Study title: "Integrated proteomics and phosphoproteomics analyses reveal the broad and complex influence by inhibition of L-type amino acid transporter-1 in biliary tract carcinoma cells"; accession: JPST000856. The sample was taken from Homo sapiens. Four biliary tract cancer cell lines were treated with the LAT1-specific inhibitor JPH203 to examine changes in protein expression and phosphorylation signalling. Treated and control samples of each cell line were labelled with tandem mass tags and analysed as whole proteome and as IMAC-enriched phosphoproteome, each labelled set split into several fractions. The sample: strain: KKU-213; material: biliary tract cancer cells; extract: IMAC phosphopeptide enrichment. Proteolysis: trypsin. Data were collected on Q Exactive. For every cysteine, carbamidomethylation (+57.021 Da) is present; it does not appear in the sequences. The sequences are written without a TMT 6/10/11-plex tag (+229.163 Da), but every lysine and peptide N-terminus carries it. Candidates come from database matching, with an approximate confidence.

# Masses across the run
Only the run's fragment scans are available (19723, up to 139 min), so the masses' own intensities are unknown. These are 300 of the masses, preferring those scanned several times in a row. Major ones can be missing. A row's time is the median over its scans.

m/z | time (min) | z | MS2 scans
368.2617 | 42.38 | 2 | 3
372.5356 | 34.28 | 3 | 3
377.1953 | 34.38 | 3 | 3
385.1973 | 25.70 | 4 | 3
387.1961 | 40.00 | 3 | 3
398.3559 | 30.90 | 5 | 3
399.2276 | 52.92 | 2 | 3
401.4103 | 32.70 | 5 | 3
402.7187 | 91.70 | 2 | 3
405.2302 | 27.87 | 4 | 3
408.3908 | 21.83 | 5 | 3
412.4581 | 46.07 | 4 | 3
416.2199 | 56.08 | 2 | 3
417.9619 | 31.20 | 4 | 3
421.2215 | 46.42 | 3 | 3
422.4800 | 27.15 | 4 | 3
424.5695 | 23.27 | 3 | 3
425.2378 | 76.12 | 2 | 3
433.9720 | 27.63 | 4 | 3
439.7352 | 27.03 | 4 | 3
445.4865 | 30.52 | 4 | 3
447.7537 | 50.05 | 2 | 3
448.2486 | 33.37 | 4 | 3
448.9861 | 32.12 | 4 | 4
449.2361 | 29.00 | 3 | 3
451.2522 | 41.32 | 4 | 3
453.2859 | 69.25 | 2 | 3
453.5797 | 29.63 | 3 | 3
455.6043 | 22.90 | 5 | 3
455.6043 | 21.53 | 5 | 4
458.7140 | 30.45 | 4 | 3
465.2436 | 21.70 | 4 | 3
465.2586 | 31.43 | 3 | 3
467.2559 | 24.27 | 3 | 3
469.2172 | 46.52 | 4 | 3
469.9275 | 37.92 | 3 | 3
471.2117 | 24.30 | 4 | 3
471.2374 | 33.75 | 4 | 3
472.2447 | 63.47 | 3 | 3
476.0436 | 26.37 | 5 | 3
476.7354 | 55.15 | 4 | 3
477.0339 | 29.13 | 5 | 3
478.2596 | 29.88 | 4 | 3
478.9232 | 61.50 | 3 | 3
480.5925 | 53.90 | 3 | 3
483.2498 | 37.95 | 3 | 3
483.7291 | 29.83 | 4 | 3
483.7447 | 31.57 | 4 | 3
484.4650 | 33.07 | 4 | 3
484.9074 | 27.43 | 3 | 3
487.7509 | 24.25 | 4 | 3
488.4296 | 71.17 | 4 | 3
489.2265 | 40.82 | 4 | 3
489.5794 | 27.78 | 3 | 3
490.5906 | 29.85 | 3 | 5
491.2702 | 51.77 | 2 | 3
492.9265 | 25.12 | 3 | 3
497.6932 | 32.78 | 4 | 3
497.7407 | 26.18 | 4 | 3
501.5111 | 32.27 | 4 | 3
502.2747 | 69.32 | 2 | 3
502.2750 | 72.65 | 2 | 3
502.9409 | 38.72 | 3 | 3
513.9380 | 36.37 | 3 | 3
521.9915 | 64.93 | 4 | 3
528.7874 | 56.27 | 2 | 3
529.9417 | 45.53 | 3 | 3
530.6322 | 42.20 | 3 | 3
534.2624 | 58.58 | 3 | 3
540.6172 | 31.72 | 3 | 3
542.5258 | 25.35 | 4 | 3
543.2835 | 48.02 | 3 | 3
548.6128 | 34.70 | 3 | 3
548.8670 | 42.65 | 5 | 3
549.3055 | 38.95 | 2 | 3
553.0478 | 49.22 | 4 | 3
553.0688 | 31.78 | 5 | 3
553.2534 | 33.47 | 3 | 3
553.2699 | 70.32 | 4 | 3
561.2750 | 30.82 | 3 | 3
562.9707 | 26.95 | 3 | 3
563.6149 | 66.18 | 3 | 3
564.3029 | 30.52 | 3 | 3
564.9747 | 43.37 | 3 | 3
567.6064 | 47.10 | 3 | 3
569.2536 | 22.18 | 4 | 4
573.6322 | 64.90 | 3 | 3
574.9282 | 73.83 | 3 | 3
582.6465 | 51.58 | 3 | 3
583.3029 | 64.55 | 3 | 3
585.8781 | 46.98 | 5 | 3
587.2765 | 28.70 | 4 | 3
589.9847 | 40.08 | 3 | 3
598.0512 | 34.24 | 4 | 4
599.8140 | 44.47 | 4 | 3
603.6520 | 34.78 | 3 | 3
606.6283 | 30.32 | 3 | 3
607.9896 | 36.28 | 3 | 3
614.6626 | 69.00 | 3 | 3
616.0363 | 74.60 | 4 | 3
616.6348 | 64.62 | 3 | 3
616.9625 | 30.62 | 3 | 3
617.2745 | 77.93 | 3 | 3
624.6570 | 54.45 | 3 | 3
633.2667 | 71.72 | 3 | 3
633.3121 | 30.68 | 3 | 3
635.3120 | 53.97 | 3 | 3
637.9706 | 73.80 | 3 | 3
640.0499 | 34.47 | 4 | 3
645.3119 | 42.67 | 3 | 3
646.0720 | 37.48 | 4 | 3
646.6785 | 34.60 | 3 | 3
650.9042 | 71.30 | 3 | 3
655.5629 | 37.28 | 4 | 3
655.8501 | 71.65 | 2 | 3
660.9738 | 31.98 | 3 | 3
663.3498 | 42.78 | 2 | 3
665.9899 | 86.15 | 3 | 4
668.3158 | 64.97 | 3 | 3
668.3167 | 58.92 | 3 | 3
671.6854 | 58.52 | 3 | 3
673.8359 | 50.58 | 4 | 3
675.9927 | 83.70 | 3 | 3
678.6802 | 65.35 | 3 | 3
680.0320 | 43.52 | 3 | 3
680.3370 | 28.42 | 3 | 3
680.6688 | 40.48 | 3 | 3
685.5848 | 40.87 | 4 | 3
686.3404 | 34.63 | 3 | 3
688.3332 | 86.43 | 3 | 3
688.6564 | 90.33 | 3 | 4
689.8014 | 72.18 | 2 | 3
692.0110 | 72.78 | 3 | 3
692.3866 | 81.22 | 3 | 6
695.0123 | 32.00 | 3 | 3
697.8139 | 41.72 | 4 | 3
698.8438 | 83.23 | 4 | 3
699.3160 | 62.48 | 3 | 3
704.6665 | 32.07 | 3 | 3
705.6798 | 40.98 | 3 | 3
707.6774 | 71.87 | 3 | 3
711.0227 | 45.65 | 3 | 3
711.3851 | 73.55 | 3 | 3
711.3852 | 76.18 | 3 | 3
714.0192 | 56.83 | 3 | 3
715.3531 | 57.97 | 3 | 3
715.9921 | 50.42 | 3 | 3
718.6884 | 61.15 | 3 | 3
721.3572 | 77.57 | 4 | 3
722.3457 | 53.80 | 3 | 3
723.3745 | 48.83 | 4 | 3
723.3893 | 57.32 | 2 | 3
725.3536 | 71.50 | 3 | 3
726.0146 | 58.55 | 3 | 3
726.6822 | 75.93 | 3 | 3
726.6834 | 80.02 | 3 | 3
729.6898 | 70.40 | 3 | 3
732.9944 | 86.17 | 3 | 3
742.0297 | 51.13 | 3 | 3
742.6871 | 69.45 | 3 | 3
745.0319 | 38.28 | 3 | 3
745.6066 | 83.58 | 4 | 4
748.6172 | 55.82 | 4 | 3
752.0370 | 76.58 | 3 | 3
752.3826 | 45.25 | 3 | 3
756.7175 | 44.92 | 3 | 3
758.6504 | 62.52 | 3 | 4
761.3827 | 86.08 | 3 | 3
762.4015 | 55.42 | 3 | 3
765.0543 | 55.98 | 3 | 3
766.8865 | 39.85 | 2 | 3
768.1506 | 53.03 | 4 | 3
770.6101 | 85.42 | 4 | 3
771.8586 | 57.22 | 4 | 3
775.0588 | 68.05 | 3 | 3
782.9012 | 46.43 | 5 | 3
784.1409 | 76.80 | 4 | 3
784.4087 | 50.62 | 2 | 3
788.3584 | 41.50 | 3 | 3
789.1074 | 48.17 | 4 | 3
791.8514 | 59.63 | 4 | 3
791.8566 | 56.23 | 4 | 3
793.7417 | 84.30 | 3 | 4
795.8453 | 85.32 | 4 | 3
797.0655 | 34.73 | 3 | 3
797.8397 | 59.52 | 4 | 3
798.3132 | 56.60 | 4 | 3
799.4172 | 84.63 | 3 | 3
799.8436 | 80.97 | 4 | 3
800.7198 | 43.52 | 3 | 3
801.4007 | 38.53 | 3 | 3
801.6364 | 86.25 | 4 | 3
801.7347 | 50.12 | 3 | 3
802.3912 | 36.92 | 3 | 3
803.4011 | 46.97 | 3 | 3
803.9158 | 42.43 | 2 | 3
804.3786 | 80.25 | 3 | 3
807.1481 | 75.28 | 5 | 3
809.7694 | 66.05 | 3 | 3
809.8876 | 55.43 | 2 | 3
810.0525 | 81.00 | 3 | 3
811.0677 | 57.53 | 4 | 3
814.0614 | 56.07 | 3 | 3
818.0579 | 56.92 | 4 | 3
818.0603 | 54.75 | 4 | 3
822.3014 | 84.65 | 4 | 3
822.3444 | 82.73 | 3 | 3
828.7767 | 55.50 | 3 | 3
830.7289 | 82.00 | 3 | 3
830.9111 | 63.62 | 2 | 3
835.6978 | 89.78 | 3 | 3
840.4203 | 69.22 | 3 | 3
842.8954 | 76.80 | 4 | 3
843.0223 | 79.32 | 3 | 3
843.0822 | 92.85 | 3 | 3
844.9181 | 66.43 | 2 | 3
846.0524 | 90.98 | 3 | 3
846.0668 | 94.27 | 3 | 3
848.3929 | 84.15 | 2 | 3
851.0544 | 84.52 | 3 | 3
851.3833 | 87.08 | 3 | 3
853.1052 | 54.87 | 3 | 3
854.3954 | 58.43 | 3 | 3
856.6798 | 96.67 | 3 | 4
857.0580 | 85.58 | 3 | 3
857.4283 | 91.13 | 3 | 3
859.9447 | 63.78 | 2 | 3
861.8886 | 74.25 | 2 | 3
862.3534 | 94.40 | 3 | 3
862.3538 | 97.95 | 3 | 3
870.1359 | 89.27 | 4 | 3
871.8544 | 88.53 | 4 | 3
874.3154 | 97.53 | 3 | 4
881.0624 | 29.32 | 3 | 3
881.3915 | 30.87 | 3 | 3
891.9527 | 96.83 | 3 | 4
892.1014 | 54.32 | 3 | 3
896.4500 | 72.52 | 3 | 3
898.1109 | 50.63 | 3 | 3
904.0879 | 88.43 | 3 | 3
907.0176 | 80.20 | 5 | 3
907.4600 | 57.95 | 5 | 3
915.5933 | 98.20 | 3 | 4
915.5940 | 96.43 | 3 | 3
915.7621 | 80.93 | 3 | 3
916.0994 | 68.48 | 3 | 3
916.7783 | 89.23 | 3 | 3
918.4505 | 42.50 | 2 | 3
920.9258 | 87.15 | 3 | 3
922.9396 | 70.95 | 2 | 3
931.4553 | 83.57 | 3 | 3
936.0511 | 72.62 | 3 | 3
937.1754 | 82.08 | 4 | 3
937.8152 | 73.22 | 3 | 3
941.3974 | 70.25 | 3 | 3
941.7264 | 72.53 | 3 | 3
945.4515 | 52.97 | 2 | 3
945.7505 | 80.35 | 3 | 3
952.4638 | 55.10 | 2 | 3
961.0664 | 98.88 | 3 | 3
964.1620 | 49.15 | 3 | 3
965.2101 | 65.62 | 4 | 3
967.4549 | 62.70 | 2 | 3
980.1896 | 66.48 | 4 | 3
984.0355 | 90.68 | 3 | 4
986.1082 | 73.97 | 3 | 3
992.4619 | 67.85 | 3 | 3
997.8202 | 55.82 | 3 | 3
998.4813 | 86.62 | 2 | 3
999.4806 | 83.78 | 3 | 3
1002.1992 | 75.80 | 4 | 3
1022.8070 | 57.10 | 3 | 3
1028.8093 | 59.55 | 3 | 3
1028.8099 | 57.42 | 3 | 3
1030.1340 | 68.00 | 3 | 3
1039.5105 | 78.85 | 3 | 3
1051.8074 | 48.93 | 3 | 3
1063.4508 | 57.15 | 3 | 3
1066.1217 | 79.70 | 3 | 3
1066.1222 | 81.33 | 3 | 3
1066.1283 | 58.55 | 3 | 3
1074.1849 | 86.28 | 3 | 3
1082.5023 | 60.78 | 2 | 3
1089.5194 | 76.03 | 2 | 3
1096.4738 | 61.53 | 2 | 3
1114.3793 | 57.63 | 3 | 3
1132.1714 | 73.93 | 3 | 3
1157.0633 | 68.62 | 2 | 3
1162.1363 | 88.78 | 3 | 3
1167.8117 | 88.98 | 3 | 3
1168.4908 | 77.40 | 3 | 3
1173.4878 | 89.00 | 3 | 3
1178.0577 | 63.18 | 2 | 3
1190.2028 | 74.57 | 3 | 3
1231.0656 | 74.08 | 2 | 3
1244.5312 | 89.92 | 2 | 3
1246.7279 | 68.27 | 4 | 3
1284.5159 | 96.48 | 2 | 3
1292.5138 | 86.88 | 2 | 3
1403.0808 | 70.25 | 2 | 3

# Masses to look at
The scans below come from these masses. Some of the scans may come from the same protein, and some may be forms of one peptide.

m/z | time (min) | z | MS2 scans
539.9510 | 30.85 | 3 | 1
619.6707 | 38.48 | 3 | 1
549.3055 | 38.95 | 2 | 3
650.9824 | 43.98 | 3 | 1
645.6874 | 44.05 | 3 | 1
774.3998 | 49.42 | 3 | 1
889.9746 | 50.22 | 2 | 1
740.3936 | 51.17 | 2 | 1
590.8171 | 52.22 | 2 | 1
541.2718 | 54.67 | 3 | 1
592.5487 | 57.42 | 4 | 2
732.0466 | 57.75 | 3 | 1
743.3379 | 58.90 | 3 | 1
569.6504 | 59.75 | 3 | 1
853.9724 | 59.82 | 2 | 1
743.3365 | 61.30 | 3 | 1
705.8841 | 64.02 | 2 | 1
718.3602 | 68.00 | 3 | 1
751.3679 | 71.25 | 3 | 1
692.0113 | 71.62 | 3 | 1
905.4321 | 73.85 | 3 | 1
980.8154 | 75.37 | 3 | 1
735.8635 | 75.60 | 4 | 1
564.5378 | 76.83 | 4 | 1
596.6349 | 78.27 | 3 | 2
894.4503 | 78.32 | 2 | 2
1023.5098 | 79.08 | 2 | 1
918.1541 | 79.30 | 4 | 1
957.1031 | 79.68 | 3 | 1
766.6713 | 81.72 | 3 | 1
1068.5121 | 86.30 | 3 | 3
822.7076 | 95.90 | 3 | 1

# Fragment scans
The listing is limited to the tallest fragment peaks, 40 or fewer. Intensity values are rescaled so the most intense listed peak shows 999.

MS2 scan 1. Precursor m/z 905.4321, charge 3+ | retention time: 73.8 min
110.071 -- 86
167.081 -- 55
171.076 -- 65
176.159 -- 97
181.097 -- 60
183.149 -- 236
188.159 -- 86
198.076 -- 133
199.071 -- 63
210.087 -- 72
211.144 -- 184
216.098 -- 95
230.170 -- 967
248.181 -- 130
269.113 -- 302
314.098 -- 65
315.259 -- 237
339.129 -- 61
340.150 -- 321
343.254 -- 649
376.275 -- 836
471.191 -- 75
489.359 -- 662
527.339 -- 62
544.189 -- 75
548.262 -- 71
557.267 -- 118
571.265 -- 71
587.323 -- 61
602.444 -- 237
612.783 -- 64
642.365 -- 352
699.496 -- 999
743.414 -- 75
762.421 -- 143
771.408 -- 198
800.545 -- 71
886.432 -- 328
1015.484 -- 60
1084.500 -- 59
ID: LPSDEDES(+79.97)GTEESDNTPLLK
Conf.: medium
Also possible: LPSDEDESGTEES(+79.97)DNTPLLK [very low]; LPSDEDESGT(+79.97)EESDNTPLLK [very low]
Interpreted peaks, assuming the first: 183.15 (internal PL-CO), 211.14 (internal PL), 216.10 (internal NT), 230.17 (cleaved tag), 315.26 (a1), 343.25 (b1), 376.28 (y1), 489.36 (y2), 527.34 (b3), 544.19 (internal PSDED), 602.44 (y3), 642.37 (b4), 699.50 (y4), 743.41 (a5), 771.41 (b5), 800.55 (y5), 886.43 (b6), 1015.48 (b7), 1084.50 (b8-H3PO4)

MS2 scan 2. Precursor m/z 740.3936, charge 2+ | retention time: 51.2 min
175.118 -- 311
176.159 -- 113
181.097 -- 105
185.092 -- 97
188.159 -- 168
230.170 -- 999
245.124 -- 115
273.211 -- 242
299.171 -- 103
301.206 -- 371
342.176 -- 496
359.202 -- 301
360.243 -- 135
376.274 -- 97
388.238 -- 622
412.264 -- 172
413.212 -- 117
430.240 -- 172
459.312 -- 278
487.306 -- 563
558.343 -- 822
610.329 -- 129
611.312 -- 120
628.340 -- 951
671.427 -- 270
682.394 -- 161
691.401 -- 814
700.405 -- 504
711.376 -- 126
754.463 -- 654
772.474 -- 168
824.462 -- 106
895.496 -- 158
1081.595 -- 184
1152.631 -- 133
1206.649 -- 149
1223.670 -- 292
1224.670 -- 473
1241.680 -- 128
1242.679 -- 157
ID: ASVALT(+79.97)PTAPSR
Conf.: fairly high
Also possible: n/a
Interpreted peaks: 175.12 (y1), 185.09 (internal PS), 230.17 (cleaved tag), 245.12 (y2-NH3), 273.21 (a1), 301.21 (b1), 342.18 (y3-NH3), 359.20 (y3), 360.24 (a2), 388.24 (b2), 413.21 (y4-NH3), 430.24 (y4), 459.31 (a3), 487.31 (b3), 558.34 (b4), 610.33 (y6-H2O), 611.31 (y6-NH3), 628.34 (y6), 671.43 (b5), 691.40 (precursor-H3PO4²⁺), 711.38 (y7-H3PO4), 754.46 (b6-H3PO4), 824.46 (y8-H3PO4), 895.50 (y9-H3PO4), 1081.60 (y11-H3PO4)

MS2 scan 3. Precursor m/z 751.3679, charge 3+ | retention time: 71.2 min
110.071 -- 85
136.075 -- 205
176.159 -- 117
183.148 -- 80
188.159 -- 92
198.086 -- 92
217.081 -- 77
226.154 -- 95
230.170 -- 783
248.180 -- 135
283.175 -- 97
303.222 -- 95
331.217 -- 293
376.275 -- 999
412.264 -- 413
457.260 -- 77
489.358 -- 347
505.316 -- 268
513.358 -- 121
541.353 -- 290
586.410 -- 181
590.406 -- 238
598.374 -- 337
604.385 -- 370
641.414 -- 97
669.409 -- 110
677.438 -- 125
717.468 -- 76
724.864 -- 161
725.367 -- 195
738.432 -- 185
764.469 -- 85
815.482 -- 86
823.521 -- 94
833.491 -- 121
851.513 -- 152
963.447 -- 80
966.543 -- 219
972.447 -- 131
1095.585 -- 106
ID: TPLGAS(+79.97)LDEQS(+79.97)SSTLK
Conf.: fairly high
Also possible: n/a
Interpreted peaks: 230.17 (cleaved tag), 303.22 (a1), 331.22 (b1), 376.28 (y1), 489.36 (y2), 513.36 (a3), 541.35 (b3), 590.41 (y3), 598.37 (b4), 641.41 (a5), 669.41 (b5), 677.44 (y4), 738.43 (b6-H3PO4), 764.47 (y5), 833.49 (y6-H3PO4), 851.51 (b7-H3PO4), 966.54 (b8-H3PO4), 1095.59 (b9-H3PO4)

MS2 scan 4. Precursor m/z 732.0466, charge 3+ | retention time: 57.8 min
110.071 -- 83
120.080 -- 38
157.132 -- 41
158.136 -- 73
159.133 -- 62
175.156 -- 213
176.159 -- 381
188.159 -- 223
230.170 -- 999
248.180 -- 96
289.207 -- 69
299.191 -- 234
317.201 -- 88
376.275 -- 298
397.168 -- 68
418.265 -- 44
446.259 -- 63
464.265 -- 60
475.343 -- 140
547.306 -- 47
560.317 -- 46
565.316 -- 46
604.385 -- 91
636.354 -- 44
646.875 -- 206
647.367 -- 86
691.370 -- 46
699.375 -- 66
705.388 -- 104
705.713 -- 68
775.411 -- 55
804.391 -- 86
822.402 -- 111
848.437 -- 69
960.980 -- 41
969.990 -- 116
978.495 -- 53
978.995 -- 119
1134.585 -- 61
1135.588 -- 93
ID: SFTAADS(+79.97)KDEEVK
Conf.: medium
Also possible: SFT(+79.97)AADSKDEEVK [very low]; S(+79.97)FTAADSKDEEVK [very low]
Interpreted peaks, assuming the first: 120.08 (imm(F)), 230.17 (cleaved tag), 289.21 (a1), 317.20 (b1), 376.28 (y1), 446.26 (b2-H2O), 464.27 (b2), 475.34 (y2), 547.31 (b3-H2O), 565.32 (b3), 604.39 (y3), 636.35 (b4)

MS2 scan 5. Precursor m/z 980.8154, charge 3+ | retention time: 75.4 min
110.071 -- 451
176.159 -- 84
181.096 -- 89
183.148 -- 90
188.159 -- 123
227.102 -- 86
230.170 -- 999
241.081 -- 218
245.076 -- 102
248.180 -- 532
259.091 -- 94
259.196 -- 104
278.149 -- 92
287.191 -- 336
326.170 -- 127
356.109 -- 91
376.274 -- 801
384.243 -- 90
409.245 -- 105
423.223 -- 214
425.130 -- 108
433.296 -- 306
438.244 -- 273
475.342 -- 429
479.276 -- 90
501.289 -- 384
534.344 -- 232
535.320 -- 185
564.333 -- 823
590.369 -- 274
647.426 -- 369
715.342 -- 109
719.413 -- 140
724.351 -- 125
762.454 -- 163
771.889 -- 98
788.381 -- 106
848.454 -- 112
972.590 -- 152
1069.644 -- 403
ID: GPPT(+79.97)PRTT(+79.97)PTMSEEPPLDLTGK
Conf.: low
Also possible: GPPT(+79.97)PRTTPTMS(+79.97)EEPPLDLTGK [very low]; GPPT(+79.97)PRT(+79.97)TPTMSEEPPLDLTGK [very low]; GPPT(+79.97)PRTTPT(+79.97)MSEEPPLDLTGK [very low]
Interpreted peaks, assuming the first: 227.10 (internal EP), 230.17 (cleaved tag), 241.08 (internal EE-H2O), 259.09 (internal EE), 259.20 (a1), 287.19 (b1), 326.17 (internal PLD), 376.27 (y1), 384.24 (b2), 409.25 (b6-H3PO4²⁺), 423.22 (internal PPLD), 433.30 (y2), 534.34 (y3), 535.32 (y8²⁺), 564.33 (b4-H3PO4), 647.43 (y4), 762.45 (y5), 972.59 (y7), 1069.64 (y8)

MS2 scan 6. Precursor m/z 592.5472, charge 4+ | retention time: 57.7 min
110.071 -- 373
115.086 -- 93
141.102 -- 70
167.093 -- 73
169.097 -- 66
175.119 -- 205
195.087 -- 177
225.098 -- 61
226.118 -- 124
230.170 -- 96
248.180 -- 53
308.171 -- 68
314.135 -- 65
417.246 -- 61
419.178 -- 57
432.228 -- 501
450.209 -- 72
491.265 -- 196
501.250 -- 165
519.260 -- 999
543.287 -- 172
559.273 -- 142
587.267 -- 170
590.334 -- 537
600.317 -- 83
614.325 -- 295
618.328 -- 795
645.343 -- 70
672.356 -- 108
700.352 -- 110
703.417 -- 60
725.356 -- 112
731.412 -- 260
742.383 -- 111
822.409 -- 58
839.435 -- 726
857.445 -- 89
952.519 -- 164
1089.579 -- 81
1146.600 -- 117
ID: SDSVLPASHGHLPQAGS(+79.97)LER
Conf.: high
Also possible: n/a
Interpreted peaks: 110.07 (imm(H)), 141.10 (internal PA-CO), 167.09 (internal HG-CO), 169.10 (internal PA), 175.12 (y1), 195.09 (internal HG), 225.10 (internal SH), 226.12 (internal PQ), 230.17 (cleaved tag), 308.17 (internal GHL), 417.25 (y3), 419.18 (internal SHGH), 432.23 (b2), 450.21 (internal PASHG), 491.27 (a3), 501.25 (b3-H2O), 519.26 (b3), 543.29 (y5-H3PO4), 587.27 (internal PASHGH), 590.33 (a4), 600.32 (b4-H2O), 614.33 (y6-H3PO4), 618.33 (b4), 703.42 (a5), 731.41 (b5), 742.38 (y7-H3PO4), 839.44 (y8-H3PO4), 952.52 (y9-H3PO4), 1089.58 (y10-H3PO4), 1146.60 (y11-H3PO4)

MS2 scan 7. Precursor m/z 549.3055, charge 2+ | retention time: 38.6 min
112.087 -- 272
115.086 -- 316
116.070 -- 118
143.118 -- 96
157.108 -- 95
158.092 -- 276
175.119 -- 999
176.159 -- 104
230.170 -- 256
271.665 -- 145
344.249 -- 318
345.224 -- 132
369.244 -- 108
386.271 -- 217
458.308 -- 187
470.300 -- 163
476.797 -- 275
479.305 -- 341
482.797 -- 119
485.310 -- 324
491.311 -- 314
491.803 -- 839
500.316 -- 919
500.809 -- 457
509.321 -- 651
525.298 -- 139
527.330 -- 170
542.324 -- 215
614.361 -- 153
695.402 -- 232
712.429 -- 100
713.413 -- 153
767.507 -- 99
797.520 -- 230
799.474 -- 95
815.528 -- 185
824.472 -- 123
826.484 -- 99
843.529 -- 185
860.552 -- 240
ID: RSS(+79.97)IGLR
Conf.: fairly high
Also possible: n/a
Interpreted peaks: 112.09 (imm(R-NH3)), 157.11 (y1-H2O), 158.09 (y1-NH3), 175.12 (y1), 230.17 (cleaved tag), 345.22 (y3), 386.27 (b1), 458.31 (y4), 500.32 (precursor-H3PO4²⁺), 527.33 (y5-H3PO4), 542.32 (b3-H3PO4), 614.36 (y6-H3PO4), 712.43 (b5-H3PO4)

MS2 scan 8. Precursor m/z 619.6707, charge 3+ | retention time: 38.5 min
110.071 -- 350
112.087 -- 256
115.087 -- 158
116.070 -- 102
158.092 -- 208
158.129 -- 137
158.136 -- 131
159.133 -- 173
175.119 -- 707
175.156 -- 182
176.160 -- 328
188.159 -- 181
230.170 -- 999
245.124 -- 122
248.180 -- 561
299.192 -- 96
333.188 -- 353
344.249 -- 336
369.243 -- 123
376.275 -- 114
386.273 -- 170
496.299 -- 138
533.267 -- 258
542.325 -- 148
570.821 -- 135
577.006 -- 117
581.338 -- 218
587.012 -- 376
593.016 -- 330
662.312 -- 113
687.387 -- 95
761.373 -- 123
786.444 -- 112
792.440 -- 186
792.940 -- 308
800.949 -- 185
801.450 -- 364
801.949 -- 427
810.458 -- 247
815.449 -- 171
ID: RSS(+79.97)VKVEAEASR
Conf.: medium
Also possible: RS(+79.97)SVKVEAEASR [very low]
Interpreted peaks, assuming the first: 112.09 (imm(R-NH3)), 158.09 (y1-NH3), 175.12 (y1), 230.17 (cleaved tag), 245.12 (y2-NH3), 333.19 (y3), 386.27 (b1), 533.27 (y5), 542.33 (b3-H3PO4), 587.01 (precursor-H3PO4³⁺), 662.31 (y6), 687.39 (y11-H3PO4²⁺), 761.37 (y7)

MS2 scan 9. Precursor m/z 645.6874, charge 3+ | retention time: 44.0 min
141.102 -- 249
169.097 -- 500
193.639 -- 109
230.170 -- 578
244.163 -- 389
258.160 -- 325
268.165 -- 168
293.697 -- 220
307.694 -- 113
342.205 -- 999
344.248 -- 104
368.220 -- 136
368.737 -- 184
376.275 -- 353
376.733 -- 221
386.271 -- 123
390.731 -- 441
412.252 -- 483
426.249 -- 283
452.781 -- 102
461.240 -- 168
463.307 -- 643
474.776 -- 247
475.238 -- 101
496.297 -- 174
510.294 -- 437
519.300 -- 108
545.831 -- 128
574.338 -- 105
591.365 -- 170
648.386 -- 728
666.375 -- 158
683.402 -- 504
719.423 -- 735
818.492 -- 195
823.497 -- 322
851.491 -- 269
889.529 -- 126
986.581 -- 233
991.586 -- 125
ID: REVS(+79.97)PAPAVAGQSK
Conf.: high
Also possible: n/a
Interpreted peaks: 141.10 (internal PA-CO), 169.10 (internal PA), 193.64 (b1²⁺), 230.17 (cleaved tag), 258.16 (b2²⁺), 268.17 (internal PAV), 307.69 (b3²⁺), 342.21 (b4-H3PO4²⁺), 376.28 (y1), 386.27 (b1), 390.73 (b5-H3PO4²⁺), 426.25 (b6-H3PO4²⁺), 463.31 (y2), 474.78 (b7-H3PO4²⁺), 475.24 (b6²⁺), 510.29 (b8-H3PO4²⁺), 574.34 (y3-NH3), 591.37 (y3), 648.39 (y4), 683.40 (b4-H3PO4), 719.42 (y5), 818.49 (y6), 851.49 (b6-H3PO4), 889.53 (y7), 986.58 (y8)

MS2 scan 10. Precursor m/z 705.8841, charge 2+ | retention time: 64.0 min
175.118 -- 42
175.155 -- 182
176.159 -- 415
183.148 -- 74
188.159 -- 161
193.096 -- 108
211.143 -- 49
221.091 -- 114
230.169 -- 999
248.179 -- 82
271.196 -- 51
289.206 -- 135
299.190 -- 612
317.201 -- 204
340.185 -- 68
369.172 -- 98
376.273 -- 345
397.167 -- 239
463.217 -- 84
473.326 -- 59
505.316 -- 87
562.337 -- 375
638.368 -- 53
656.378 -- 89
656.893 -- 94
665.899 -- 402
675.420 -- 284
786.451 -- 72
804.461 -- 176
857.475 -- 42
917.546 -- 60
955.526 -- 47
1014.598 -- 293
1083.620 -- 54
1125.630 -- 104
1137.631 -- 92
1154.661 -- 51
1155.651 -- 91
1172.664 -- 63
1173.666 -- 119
ID: S(+79.97)PLELGEK
Conf.: high
Also possible: n/a
Interpreted peaks: 230.17 (cleaved tag), 340.19 (internal PLE), 369.17 (a1), 376.27 (y1), 397.17 (b1), 505.32 (y2), 562.34 (y3), 638.37 (b4-H3PO4), 656.89 (precursor-H3PO4²⁺), 675.42 (y4), 786.45 (y5-H2O), 804.46 (y5), 917.55 (y6), 1014.60 (y7)

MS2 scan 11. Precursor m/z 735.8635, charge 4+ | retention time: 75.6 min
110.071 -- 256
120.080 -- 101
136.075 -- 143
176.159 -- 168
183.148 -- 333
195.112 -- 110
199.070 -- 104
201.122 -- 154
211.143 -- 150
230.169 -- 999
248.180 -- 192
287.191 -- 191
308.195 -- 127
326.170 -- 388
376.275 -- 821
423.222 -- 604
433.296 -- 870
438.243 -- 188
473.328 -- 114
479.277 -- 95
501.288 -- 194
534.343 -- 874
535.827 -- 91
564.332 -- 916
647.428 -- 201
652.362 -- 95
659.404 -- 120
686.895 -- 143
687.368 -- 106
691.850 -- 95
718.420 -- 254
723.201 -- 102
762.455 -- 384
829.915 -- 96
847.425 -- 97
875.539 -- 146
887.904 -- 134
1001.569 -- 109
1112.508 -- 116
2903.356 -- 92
ID: GPPT(+79.97)PRTT(+79.97)PTMSEEPPLDLTGK
Conf.: low
Also possible: GPPT(+79.97)PRTTPTMS(+79.97)EEPPLDLTGK [very low]; GPPT(+79.97)PRT(+79.97)TPTMSEEPPLDLTGK [very low]; GPPT(+79.97)PRTTPT(+79.97)MSEEPPLDLTGK [very low]
Interpreted peaks, assuming the first: 183.15 (internal PL-CO), 195.11 (internal PP), 211.14 (internal PL), 230.17 (cleaved tag), 287.19 (b1), 308.20 (internal PPL), 326.17 (internal PLD), 376.28 (y1), 423.22 (internal PPLD), 433.30 (y2), 534.34 (y3), 564.33 (b4-H3PO4), 647.43 (y4), 762.46 (y5), 875.54 (y6)

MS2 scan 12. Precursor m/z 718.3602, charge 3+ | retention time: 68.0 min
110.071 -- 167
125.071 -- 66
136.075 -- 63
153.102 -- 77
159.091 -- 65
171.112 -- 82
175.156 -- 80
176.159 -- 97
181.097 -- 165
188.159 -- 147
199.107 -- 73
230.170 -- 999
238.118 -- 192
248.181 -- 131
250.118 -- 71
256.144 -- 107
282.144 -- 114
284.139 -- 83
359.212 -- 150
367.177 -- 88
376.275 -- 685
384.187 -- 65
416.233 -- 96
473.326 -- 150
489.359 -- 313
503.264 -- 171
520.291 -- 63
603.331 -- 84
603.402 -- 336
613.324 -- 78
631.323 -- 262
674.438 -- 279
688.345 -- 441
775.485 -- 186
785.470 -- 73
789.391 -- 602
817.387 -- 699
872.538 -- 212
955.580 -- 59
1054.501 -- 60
ID: EGSQGEPWT(+79.97)PTANLK
Conf.: high
Also possible: n/a
Interpreted peaks: 159.09 (imm(W)), 171.11 (internal PT-CO), 181.10 (internal PT-H2O), 199.11 (internal PT), 230.17 (cleaved tag), 256.14 (internal PW-CO), 284.14 (internal PW), 359.21 (b1), 376.28 (y1), 384.19 (internal PTAN), 416.23 (b2), 489.36 (y2), 503.26 (b3), 603.33 (a4), 603.40 (y3), 631.32 (b4), 674.44 (y4), 688.35 (b5), 775.49 (y5), 789.39 (a6), 817.39 (b6), 872.54 (y6), 955.58 (y7-H3PO4)

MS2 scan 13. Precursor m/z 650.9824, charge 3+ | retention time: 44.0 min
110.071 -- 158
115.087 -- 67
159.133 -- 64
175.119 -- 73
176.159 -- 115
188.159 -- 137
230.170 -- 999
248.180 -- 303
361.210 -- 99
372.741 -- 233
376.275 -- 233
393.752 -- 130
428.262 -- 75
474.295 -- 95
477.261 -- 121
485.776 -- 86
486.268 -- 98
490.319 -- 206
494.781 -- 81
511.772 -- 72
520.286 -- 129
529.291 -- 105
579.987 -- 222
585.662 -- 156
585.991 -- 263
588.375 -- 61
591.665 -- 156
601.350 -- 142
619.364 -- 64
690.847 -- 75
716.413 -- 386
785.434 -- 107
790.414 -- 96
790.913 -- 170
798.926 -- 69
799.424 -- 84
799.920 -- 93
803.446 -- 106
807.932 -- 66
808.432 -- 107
ID: MLRRS(+79.97)DS(+79.97)PENK
Conf.: high
Also possible: n/a
Interpreted peaks: 230.17 (cleaved tag), 361.21 (b1), 376.28 (y1), 393.75 (b4²⁺), 428.26 (b5-H3PO4²⁺), 474.30 (b2), 485.78 (b6-H3PO4²⁺), 490.32 (y2), 601.35 (y3-H2O), 619.36 (y3), 716.41 (y4), 785.43 (y5-H3PO4)

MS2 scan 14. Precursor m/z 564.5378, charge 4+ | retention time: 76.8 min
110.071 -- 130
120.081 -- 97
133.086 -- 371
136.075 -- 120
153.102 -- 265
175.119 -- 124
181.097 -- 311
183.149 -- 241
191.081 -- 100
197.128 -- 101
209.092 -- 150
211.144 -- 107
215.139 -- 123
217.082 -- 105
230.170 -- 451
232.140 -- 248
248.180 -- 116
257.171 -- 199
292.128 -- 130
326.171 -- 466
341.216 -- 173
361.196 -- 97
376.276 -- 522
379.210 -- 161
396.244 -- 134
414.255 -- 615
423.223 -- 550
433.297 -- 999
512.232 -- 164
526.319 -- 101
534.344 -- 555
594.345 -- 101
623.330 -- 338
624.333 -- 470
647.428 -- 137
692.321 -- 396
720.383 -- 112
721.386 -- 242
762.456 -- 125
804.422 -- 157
ID: TT(+79.97)PTMSEEPPLDLTGK
Conf.: medium
Also possible: T(+79.97)TPTMSEEPPLDLTGK [very low]
Interpreted peaks, assuming the first: 230.17 (cleaved tag), 326.17 (internal PLD), 376.28 (y1), 414.26 (b2-H3PO4), 423.22 (internal PPLD), 433.30 (y2), 512.23 (b2), 526.32 (y8-H2O²⁺), 534.34 (y3), 647.43 (y4), 692.32 (b4-H2O), 762.46 (y5)

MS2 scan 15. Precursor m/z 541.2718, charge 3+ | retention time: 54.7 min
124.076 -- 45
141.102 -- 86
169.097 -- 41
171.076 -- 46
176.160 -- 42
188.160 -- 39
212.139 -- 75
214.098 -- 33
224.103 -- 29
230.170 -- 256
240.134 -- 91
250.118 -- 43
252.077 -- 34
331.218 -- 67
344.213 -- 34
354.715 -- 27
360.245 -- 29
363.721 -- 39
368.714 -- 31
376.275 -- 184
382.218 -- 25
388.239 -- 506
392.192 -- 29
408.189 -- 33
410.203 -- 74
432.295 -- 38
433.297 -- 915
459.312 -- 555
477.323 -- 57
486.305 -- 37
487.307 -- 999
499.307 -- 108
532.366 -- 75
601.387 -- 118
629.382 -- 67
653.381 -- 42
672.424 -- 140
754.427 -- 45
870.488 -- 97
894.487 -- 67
ID: TGVPS(+79.97)TAS(+79.97)VGK
Conf.: medium
Also possible: TGVPST(+79.97)AS(+79.97)VGK [very low]
Interpreted peaks, assuming the first: 230.17 (cleaved tag), 331.22 (b1), 360.25 (a2), 376.28 (y1), 388.24 (b2), 433.30 (y2), 459.31 (a3), 487.31 (b3), 532.37 (y3), 601.39 (y4-H3PO4), 653.38 (b5-H3PO4), 672.42 (y5-H3PO4), 754.43 (b6-H3PO4)

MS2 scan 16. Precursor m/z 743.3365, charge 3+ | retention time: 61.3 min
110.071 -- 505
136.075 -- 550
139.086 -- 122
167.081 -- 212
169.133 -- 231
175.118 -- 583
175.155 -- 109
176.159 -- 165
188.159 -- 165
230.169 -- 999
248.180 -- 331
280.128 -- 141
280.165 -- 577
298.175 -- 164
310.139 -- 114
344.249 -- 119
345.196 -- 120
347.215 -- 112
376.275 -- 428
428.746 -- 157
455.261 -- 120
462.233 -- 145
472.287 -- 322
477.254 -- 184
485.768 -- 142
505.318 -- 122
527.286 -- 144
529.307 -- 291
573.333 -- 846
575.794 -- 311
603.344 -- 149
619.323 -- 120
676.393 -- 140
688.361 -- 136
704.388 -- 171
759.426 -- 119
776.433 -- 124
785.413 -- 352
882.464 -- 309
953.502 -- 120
ID: RFSTYS(+79.97)QS(+79.97)PPDTPSLR
Conf.: medium
Also possible: RFST(+79.97)YSQS(+79.97)PPDTPSLR [very low]; RFS(+79.97)TYSQS(+79.97)PPDTPSLR [very low]
Interpreted peaks, assuming the first: 136.08 (imm(Y)), 175.12 (y1), 230.17 (cleaved tag), 280.17 (internal PSL-H2O), 298.18 (internal PSL), 310.14 (internal PPD), 455.26 (y4-NH3), 472.29 (y4), 477.25 (b6-H3PO4²⁺), 573.33 (y5), 603.34 (b3-NH3), 688.36 (y6), 704.39 (b4-NH3), 785.41 (y7), 882.46 (y8), 953.50 (b6-H3PO4)

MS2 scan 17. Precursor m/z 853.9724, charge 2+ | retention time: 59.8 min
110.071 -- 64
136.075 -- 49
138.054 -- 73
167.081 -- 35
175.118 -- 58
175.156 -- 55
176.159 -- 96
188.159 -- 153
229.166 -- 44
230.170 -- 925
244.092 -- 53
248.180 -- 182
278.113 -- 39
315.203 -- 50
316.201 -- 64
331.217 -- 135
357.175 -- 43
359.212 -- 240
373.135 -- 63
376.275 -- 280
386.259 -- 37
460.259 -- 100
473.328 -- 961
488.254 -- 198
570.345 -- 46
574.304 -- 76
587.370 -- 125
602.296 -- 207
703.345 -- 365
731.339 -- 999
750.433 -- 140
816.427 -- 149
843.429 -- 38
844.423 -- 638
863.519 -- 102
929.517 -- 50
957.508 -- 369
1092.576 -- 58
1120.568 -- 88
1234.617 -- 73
ID: EENEIIYNPK
Conf.: high
Also possible: n/a
Interpreted peaks: 136.08 (imm(Y)), 230.17 (cleaved tag), 244.09 (internal EN), 278.11 (internal YN), 331.22 (a1), 357.18 (internal NEI), 359.21 (b1), 373.14 (internal ENE), 376.28 (y1), 460.26 (a2), 473.33 (y2), 488.25 (b2), 570.35 (y3-NH3), 574.30 (a3), 587.37 (y3), 602.30 (b3), 703.35 (a4), 731.34 (b4), 750.43 (y4), 816.43 (a5), 844.42 (b5), 863.52 (y5), 929.52 (a6), 957.51 (b6), 1092.58 (a7), 1120.57 (b7), 1234.62 (b8)

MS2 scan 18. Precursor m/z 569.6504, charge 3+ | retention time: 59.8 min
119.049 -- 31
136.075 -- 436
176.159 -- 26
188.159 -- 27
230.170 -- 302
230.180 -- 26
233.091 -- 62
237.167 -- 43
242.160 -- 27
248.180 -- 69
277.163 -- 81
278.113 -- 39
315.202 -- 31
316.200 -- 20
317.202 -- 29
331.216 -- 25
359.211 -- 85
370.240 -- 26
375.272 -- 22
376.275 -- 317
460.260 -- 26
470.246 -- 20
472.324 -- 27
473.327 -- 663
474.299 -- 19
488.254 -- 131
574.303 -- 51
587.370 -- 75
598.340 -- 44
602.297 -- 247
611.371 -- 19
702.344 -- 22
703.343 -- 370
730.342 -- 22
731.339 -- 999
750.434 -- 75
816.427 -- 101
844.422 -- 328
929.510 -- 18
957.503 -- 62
The same neutral mass as scan 17, in a different charge state and at about the same time. The peaks in common include scan 17's b3, b4, b5, b6, y1, y2, y3 and y4.
ID: EENEIIYNPK
Conf.: high
Also possible: n/a
Interpreted peaks: 136.08 (imm(Y)), 230.17 (cleaved tag), 237.17 (y2²⁺), 278.11 (internal YN), 331.22 (a1), 359.21 (b1), 376.28 (y1), 460.26 (a2), 470.25 (b2-H2O), 473.33 (y2), 488.25 (b2), 574.30 (a3), 587.37 (y3), 602.30 (b3), 703.34 (a4), 731.34 (b4), 750.43 (y4), 816.43 (a5), 844.42 (b5), 929.51 (a6), 957.50 (b6)

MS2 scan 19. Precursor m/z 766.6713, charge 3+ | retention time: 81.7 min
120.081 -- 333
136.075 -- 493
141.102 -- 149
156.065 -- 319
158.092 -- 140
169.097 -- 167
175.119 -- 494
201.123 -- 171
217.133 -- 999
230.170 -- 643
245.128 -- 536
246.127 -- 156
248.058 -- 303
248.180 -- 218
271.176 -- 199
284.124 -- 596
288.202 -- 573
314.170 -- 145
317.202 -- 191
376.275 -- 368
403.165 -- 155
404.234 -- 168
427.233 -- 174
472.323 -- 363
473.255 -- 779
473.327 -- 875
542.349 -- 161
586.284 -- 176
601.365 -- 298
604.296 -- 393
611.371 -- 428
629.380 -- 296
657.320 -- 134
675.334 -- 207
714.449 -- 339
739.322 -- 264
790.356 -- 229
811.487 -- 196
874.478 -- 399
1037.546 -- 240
ID: SSS(+79.97)MADGDNSYCLEAIIR
Conf.: fairly high
Also possible: n/a
Interpreted peaks: 136.08 (imm(Y)), 158.09 (y1-NH3), 175.12 (y1), 230.17 (cleaved tag), 271.18 (y2-NH3), 288.20 (y2), 314.17 (internal LEA), 317.20 (b1), 403.17 (internal CLE), 404.23 (b2), 472.32 (y4), 473.26 (b3-H3PO4), 601.37 (y5), 604.30 (b4-H3PO4), 675.33 (b5-H3PO4), 714.45 (y6), 790.36 (b6-H3PO4), 874.48 (y7), 1037.55 (y8)

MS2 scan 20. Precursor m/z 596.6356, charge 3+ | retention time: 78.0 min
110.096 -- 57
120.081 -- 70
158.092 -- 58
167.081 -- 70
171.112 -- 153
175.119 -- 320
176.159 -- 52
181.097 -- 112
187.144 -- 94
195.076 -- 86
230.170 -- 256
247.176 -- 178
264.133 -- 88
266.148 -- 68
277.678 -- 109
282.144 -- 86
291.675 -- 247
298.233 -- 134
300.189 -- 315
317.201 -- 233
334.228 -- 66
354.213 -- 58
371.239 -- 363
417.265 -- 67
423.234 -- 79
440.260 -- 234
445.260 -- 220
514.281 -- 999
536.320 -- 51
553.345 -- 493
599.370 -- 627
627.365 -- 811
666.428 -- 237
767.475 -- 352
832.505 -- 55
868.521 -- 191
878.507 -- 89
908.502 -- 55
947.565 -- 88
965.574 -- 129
ID: SQS(+79.97)LPTTLLS(+79.97)PVR
Conf.: high
Also possible: n/a
Interpreted peaks: 158.09 (y1-NH3), 175.12 (y1), 230.17 (cleaved tag), 317.20 (b1), 354.21 (y3-NH3), 371.24 (y3), 417.27 (a2), 440.26 (y4-H3PO4), 445.26 (b2), 514.28 (b3-H3PO4), 553.35 (y5-H3PO4), 627.37 (b4-H3PO4), 666.43 (y6-H3PO4), 767.48 (y7-H3PO4), 868.52 (y8-H3PO4), 965.57 (y9-H3PO4)

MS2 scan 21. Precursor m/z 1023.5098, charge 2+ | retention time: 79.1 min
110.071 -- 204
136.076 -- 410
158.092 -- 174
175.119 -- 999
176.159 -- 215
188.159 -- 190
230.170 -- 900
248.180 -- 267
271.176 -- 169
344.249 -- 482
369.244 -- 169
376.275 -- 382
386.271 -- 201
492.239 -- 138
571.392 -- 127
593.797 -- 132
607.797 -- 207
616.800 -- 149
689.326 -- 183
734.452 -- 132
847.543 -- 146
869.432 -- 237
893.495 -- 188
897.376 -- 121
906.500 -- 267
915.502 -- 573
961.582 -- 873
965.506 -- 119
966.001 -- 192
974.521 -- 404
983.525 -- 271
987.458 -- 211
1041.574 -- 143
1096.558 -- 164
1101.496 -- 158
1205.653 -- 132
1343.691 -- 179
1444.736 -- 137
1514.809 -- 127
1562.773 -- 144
ID: no peptide assigned

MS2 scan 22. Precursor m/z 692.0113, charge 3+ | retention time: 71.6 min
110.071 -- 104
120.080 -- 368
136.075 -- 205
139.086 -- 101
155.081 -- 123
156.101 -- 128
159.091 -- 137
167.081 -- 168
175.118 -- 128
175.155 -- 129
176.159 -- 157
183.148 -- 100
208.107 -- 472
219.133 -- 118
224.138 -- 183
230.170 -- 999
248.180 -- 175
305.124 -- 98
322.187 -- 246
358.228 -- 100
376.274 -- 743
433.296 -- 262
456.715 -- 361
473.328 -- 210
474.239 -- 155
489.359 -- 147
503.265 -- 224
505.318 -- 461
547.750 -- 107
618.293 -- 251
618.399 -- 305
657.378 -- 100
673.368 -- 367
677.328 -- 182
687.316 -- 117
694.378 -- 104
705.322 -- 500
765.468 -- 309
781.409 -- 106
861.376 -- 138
ID: EDSGSSS(+79.97)PPGVFLEK
Conf.: fairly high
Also possible: EDSGSS(+79.97)SPPGVFLEK [very low]
Interpreted peaks, assuming the first: 120.08 (imm(F)), 230.17 (cleaved tag), 376.27 (y1), 474.24 (b2), 505.32 (y2), 618.29 (b4), 618.40 (y3), 677.33 (a5), 687.32 (b5-H2O), 705.32 (b5), 765.47 (y4), 861.38 (b7-H3PO4)

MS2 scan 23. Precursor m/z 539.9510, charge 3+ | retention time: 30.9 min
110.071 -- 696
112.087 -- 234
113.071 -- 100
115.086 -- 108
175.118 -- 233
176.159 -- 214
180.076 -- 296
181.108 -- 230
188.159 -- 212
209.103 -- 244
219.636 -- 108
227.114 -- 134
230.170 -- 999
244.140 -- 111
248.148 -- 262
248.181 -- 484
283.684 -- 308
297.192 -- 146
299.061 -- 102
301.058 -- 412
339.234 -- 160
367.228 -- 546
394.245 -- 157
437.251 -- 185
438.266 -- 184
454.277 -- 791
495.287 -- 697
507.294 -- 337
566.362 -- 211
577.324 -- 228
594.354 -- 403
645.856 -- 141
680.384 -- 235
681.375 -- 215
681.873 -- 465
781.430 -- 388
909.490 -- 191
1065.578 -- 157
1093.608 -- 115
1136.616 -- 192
ID: HAGVQTSRPIS(+79.97)R
Conf.: fairly high
Also possible: n/a
Interpreted peaks: 110.07 (imm(H)), 112.09 (imm(R-NH3)), 175.12 (y1), 219.64 (b2²⁺), 230.17 (cleaved tag), 244.14 (y2-H3PO4), 248.15 (b3²⁺), 339.23 (a1), 367.23 (b1), 438.27 (b2), 454.28 (y4-H3PO4), 495.29 (b3), 507.29 (precursor-H3PO4³⁺), 566.36 (a4), 577.32 (y11-H3PO4²⁺), 594.35 (b4)

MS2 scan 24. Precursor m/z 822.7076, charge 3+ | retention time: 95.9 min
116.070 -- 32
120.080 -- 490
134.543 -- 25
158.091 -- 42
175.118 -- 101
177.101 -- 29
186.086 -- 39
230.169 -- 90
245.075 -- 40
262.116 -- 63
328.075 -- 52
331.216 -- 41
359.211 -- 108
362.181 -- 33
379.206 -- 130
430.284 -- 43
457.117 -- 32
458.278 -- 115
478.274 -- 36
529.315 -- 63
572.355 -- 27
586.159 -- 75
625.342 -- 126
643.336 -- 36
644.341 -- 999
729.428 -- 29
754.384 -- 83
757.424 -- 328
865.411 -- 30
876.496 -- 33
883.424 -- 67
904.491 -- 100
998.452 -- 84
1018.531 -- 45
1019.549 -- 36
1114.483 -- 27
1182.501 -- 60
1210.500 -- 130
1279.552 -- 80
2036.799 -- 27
ID: EVADIFNAPS(+79.97)DDEEFVGFR
Conf.: high
Also possible: n/a
Interpreted peaks: 120.08 (imm(F)), 158.09 (y1-NH3), 175.12 (y1), 186.09 (internal NA), 230.17 (cleaved tag), 245.08 (internal DE), 262.12 (internal FN), 331.22 (a1), 359.21 (b1), 362.18 (y3-NH3), 379.21 (y3), 430.28 (a2), 458.28 (b2), 478.27 (y4), 529.32 (b3), 625.34 (y5), 644.34 (b4), 729.43 (a5), 754.38 (y6), 757.42 (b5), 865.41 (y7-H2O), 876.50 (a6), 883.42 (y7), 904.49 (b6), 998.45 (y8), 1018.53 (b7), 1182.50 (y10-H3PO4), 1279.55 (y11-H3PO4)

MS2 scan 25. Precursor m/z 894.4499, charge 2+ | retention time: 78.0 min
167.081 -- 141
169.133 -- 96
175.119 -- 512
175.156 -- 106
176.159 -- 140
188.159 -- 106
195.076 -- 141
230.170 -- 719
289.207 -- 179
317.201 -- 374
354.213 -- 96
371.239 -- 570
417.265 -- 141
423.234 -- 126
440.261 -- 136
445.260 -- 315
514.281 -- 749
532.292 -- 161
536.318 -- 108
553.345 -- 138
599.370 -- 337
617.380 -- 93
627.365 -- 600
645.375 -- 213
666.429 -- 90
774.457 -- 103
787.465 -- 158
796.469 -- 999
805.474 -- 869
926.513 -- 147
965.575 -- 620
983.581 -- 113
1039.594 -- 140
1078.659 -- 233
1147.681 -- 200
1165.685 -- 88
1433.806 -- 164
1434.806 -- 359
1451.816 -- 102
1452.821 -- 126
The same neutral mass as scan 20, in a different charge state and at about the same time. Recurring here: scan 20's b1, b2, y1 and y3.
ID: SQS(+79.97)LPTTLLS(+79.97)PVR
Conf.: medium
Also possible: SQSLPT(+79.97)TLLS(+79.97)PVR [very low]; SQSLPTT(+79.97)LLS(+79.97)PVR [very low]
Interpreted peaks, assuming the first: 175.12 (y1), 230.17 (cleaved tag), 289.21 (a1), 317.20 (b1), 354.21 (y3-NH3), 371.24 (y3), 417.27 (a2), 440.26 (y4-H3PO4), 445.26 (b2), 514.28 (b3-H3PO4), 553.35 (y5-H3PO4), 627.37 (b4-H3PO4), 666.43 (y6-H3PO4), 926.51 (b7-H3PO4), 965.58 (y9-H3PO4), 1039.59 (b8-H3PO4), 1078.66 (y10-H3PO4)

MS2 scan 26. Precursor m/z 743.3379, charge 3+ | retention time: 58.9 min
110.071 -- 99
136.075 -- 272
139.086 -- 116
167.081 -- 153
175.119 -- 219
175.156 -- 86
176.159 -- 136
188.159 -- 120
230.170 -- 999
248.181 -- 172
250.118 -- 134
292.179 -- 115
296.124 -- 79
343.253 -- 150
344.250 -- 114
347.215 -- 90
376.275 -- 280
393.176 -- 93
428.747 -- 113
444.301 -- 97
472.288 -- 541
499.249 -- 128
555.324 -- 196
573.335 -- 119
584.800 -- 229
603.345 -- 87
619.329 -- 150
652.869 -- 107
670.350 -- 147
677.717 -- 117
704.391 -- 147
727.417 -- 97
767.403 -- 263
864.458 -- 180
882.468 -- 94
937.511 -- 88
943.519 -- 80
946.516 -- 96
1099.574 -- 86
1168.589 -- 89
ID: RFSTYSQS(+79.97)PPDT(+79.97)PSLR
Conf.: fairly high
Also possible: n/a
Interpreted peaks: 136.08 (imm(Y)), 175.12 (y1), 230.17 (cleaved tag), 472.29 (y4), 555.32 (y5-H3PO4), 584.80 (b8-H3PO4²⁺), 603.35 (b3-NH3), 670.35 (y6-H3PO4), 704.39 (b4-NH3), 767.40 (y7-H3PO4), 864.46 (y8-H3PO4), 1099.57 (b7), 1168.59 (b8-H3PO4)

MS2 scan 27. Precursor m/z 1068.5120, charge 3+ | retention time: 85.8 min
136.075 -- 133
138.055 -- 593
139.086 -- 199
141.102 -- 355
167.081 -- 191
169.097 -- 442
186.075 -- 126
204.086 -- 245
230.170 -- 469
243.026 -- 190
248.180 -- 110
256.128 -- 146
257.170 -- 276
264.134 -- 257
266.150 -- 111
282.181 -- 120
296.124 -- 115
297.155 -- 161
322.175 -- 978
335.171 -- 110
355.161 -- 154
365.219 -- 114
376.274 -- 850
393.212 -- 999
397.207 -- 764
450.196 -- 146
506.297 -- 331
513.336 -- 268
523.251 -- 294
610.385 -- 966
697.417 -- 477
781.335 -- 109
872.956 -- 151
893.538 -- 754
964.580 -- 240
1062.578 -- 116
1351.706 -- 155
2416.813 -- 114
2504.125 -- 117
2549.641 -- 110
ID: unassigned

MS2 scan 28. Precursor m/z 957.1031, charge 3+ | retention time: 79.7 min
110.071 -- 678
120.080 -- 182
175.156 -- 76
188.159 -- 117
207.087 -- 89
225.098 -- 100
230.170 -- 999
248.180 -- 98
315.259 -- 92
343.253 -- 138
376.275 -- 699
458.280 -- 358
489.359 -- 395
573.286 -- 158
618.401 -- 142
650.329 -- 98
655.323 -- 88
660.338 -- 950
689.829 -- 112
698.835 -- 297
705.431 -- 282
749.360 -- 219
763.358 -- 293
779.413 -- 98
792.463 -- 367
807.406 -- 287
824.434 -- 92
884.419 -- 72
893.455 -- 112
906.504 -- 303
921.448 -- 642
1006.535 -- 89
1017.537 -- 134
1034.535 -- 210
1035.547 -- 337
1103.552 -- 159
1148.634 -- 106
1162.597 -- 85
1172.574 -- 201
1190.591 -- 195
ID: LDSDFNIS(+79.97)SHS(+79.97)ELENSSELK
Conf.: medium
Also possible: LDSDFNISS(+79.97)HS(+79.97)ELENSSELK [very low]
Interpreted peaks, assuming the first: 110.07 (imm(H)), 120.08 (imm(F)), 207.09 (internal SH-H2O), 225.10 (internal SH), 230.17 (cleaved tag), 315.26 (a1), 343.25 (b1), 376.28 (y1), 458.28 (b2), 489.36 (y2), 618.40 (y3), 660.34 (b4), 705.43 (y4), 779.41 (a5), 792.46 (y5), 807.41 (b5), 893.46 (a6), 906.50 (y6), 921.45 (b6), 1006.54 (a7), 1017.54 (y7-H2O), 1034.54 (b7), 1035.55 (y7), 1103.55 (b8-H3PO4), 1148.63 (y8), 1190.59 (b9-H3PO4)

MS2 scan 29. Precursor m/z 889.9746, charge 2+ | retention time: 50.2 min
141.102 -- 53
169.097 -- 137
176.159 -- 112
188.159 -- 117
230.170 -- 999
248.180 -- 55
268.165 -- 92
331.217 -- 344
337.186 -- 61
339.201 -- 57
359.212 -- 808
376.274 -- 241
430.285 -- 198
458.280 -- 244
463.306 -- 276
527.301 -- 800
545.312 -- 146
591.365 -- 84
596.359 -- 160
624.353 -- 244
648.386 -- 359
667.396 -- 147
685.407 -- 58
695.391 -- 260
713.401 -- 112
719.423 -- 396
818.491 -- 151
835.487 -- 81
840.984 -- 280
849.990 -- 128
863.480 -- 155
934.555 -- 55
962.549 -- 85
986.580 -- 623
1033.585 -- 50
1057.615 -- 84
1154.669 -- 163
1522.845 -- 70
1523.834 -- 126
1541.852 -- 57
Against scan 9, this peptide measures about 156.11 Da lighter. The peaks in common include that scan's y1, y2, y3, y4, y5, y6 and y8.
ID: EVS(+79.97)PAPAVAGQSK
Conf.: high
Also possible: n/a
Interpreted peaks: 141.10 (internal PA-CO), 169.10 (internal PA), 230.17 (cleaved tag), 268.17 (internal PAV), 331.22 (a1), 337.19 (internal PAPA), 339.20 (internal APAV), 359.21 (b1), 376.27 (y1), 430.29 (a2), 458.28 (b2), 463.31 (y2), 527.30 (b3-H3PO4), 591.37 (y3), 624.35 (b4-H3PO4), 648.39 (y4), 695.39 (b5-H3PO4), 719.42 (y5), 818.49 (y6), 840.98 (precursor-H3PO4²⁺), 863.48 (b7-H3PO4), 962.55 (b8-H3PO4), 986.58 (y8), 1033.59 (b9-H3PO4), 1057.62 (y9), 1154.67 (y10)

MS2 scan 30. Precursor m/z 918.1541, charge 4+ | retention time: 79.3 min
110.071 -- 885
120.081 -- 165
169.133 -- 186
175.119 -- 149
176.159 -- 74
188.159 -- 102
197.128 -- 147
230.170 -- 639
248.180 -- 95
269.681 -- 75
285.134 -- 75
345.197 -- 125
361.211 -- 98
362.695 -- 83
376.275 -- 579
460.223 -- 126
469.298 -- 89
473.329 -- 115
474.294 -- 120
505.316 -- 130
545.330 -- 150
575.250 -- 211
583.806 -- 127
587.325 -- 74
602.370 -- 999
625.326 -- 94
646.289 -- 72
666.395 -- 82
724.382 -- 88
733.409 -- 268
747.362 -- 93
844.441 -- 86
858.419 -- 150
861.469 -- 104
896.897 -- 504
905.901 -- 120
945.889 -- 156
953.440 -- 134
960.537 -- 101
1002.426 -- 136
ID: DDDACKT(+79.97)EDS(+79.97)DDIHFEPVVQMPEK selected as M+2
Conf.: fairly high
Also possible: n/a
Interpreted peaks: 110.07 (imm(H)), 120.08 (imm(F)), 169.13 (internal PV-CO), 197.13 (internal PV), 230.17 (cleaved tag), 285.13 (internal HF), 345.20 (b1), 376.28 (y1), 460.22 (b2), 505.32 (y2), 575.25 (b3), 602.37 (y3), 646.29 (b4), 733.41 (y4), 844.44 (y5-NH3), 861.47 (y5), 960.54 (y6)

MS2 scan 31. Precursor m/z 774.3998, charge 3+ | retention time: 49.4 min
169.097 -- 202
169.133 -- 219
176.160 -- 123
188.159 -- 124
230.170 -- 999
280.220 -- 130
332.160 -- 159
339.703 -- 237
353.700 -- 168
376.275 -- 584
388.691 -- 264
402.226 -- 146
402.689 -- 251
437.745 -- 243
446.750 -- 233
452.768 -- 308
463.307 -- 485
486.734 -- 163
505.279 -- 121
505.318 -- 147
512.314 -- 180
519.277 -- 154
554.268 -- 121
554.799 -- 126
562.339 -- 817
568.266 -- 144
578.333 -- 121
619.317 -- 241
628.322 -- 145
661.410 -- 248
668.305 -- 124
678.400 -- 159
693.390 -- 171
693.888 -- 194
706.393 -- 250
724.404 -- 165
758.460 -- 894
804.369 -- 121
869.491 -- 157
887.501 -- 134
ID: RGS(+79.97)GHPAYAEVEPVGEK
Conf.: fairly high
Also possible: n/a
Interpreted peaks: 169.10 (internal PA), 230.17 (cleaved tag), 332.16 (internal PAY), 353.70 (b5-H3PO4²⁺), 376.28 (y1), 402.23 (b6-H3PO4²⁺), 402.69 (b5²⁺), 437.75 (b7-H3PO4²⁺), 486.73 (b7²⁺), 505.32 (y2), 512.31 (b3-H3PO4), 519.28 (b8-H3PO4²⁺), 554.80 (b9-H3PO4²⁺), 562.34 (y3), 568.27 (b8²⁺), 619.32 (b10-H3PO4²⁺), 661.41 (y4), 668.31 (b10²⁺), 706.39 (b5-H3PO4), 758.46 (y5), 804.37 (b5), 869.49 (y6-H2O), 887.50 (y6)

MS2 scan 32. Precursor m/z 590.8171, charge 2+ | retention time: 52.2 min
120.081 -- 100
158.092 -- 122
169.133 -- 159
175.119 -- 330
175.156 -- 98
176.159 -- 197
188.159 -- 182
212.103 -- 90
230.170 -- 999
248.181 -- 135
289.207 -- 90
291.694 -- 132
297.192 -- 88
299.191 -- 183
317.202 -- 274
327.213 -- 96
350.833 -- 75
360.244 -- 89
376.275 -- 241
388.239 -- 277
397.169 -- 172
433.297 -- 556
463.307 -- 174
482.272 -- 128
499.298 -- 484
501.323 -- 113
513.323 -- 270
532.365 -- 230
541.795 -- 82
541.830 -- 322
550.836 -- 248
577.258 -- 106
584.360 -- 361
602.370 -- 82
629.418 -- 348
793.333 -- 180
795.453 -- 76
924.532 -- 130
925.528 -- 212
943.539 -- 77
ID: SAIT(+79.97)PGGLR
Conf.: high
Also possible: n/a
Interpreted peaks: 158.09 (y1-NH3), 175.12 (y1), 212.10 (internal PGG), 230.17 (cleaved tag), 289.21 (a1), 317.20 (b1), 327.21 (y3-H2O), 360.24 (a2), 388.24 (b2), 482.27 (y5-NH3), 499.30 (y5), 501.32 (b3), 541.83 (precursor-H3PO4²⁺), 584.36 (b4-H3PO4), 795.45 (b7-H3PO4)

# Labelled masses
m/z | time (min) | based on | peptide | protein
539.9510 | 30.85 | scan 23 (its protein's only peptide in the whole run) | HAGVQTSRPIS(+79.97)R | CDR2L (rests on one peptide)
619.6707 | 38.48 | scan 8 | RSS(+79.97)VKVEAEASR (site uncertain) | NAB2
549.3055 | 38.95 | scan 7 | RSS(+79.97)IGLR | CDCA7L
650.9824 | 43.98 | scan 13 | MLRRS(+79.97)DS(+79.97)PENK | WAC
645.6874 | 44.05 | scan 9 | REVS(+79.97)PAPAVAGQSK | SIPA1L3
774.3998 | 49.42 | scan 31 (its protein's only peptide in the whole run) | RGS(+79.97)GHPAYAEVEPVGEK | PLXDC2 (rests on one peptide)
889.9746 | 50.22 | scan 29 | EVS(+79.97)PAPAVAGQSK | SIPA1L3
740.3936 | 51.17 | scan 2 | ASVALT(+79.97)PTAPSR | ITPRID2
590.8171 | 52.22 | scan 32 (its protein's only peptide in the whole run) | SAIT(+79.97)PGGLR | SHMT2 (rests on one peptide)
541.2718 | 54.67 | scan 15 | TGVPS(+79.97)TAS(+79.97)VGK (site uncertain) | ITPRID2
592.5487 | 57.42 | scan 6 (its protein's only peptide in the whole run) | SDSVLPASHGHLPQAGS(+79.97)LER | MINK1 (rests on one peptide)
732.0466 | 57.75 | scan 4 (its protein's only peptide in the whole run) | SFTAADS(+79.97)KDEEVK (site uncertain) | SLC66A2 (rests on one peptide)
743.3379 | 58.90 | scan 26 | RFSTYSQS(+79.97)PPDT(+79.97)PSLR | RIPOR1
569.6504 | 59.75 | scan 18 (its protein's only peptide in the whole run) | EENEIIYNPK | SF3A3 (rests on one peptide)
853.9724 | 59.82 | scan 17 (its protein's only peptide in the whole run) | EENEIIYNPK | SF3A3 (rests on one peptide)
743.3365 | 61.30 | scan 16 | RFSTYS(+79.97)QS(+79.97)PPDTPSLR (site uncertain) | RIPOR1
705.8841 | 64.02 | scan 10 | S(+79.97)PLELGEK | NAB2
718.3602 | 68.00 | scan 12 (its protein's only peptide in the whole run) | EGSQGEPWT(+79.97)PTANLK | E2F8 (rests on one peptide)
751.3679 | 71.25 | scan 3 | TPLGAS(+79.97)LDEQS(+79.97)SSTLK | ITPRID2
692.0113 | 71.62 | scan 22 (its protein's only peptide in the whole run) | EDSGSSS(+79.97)PPGVFLEK (site uncertain) | ARHGAP39 (rests on one peptide)
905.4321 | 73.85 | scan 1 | LPSDEDES(+79.97)GTEESDNTPLLK (site uncertain) | KIDINS220
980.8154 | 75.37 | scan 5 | GPPT(+79.97)PRTT(+79.97)PTMSEEPPLDLTGK (site uncertain) | SIPA1L3
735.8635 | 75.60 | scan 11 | GPPT(+79.97)PRTT(+79.97)PTMSEEPPLDLTGK (uncertain) | SIPA1L3, if the peptide is right
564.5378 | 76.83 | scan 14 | TT(+79.97)PTMSEEPPLDLTGK (site uncertain) | SIPA1L3
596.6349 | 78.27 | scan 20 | SQS(+79.97)LPTTLLS(+79.97)PVR | ITPRID2
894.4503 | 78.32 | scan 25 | SQS(+79.97)LPTTLLS(+79.97)PVR (site uncertain) | ITPRID2
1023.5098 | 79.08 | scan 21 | unknown | -
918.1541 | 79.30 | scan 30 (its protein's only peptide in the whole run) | DDDACKT(+79.97)EDS(+79.97)DDIHFEPVVQMPEK selected as M+2 | RGPD1 (or a close relative) (rests on one peptide)
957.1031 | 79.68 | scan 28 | LDSDFNIS(+79.97)SHS(+79.97)ELENSSELK (site uncertain) | ITPRID2
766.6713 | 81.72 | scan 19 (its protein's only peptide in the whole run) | SSS(+79.97)MADGDNSYCLEAIIR | MYO5B (rests on one peptide)
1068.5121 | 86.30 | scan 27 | unknown | -
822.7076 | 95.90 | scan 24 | EVADIFNAPS(+79.97)DDEEFVGFR | CDCA7L

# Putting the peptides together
- Scans 2, 3, 15, 20, 25 and 28: 5 peptides of Protein ITPRID2 (ITPRID2, P28290). These scans cover residues 87-102, 417-436, 737-749, 1127-1137 and 1151-1162 of its 1259 residues.
- Scans 5, 9, 14 and 29: 4 peptides of Signal-induced proliferation-associated 1-like protein 3 (SIPA1L3, O60292). These scans cover residues 1361-1374 and 1696-1717 of its 1781 residues. Scan 11 may belong here too.
- Scans 7 and 24: 2 peptides of Cell division cycle-associated 7-like protein (CDCA7L, Q96GN5). These scans cover residues 12-30 and 137-143 of its 454 residues.
- Scans 8 and 10: 2 peptides of NGFI-A-binding protein 2 (NAB2, Q15742). These scans cover residues 162-169 and 513-524 of its 525 residues.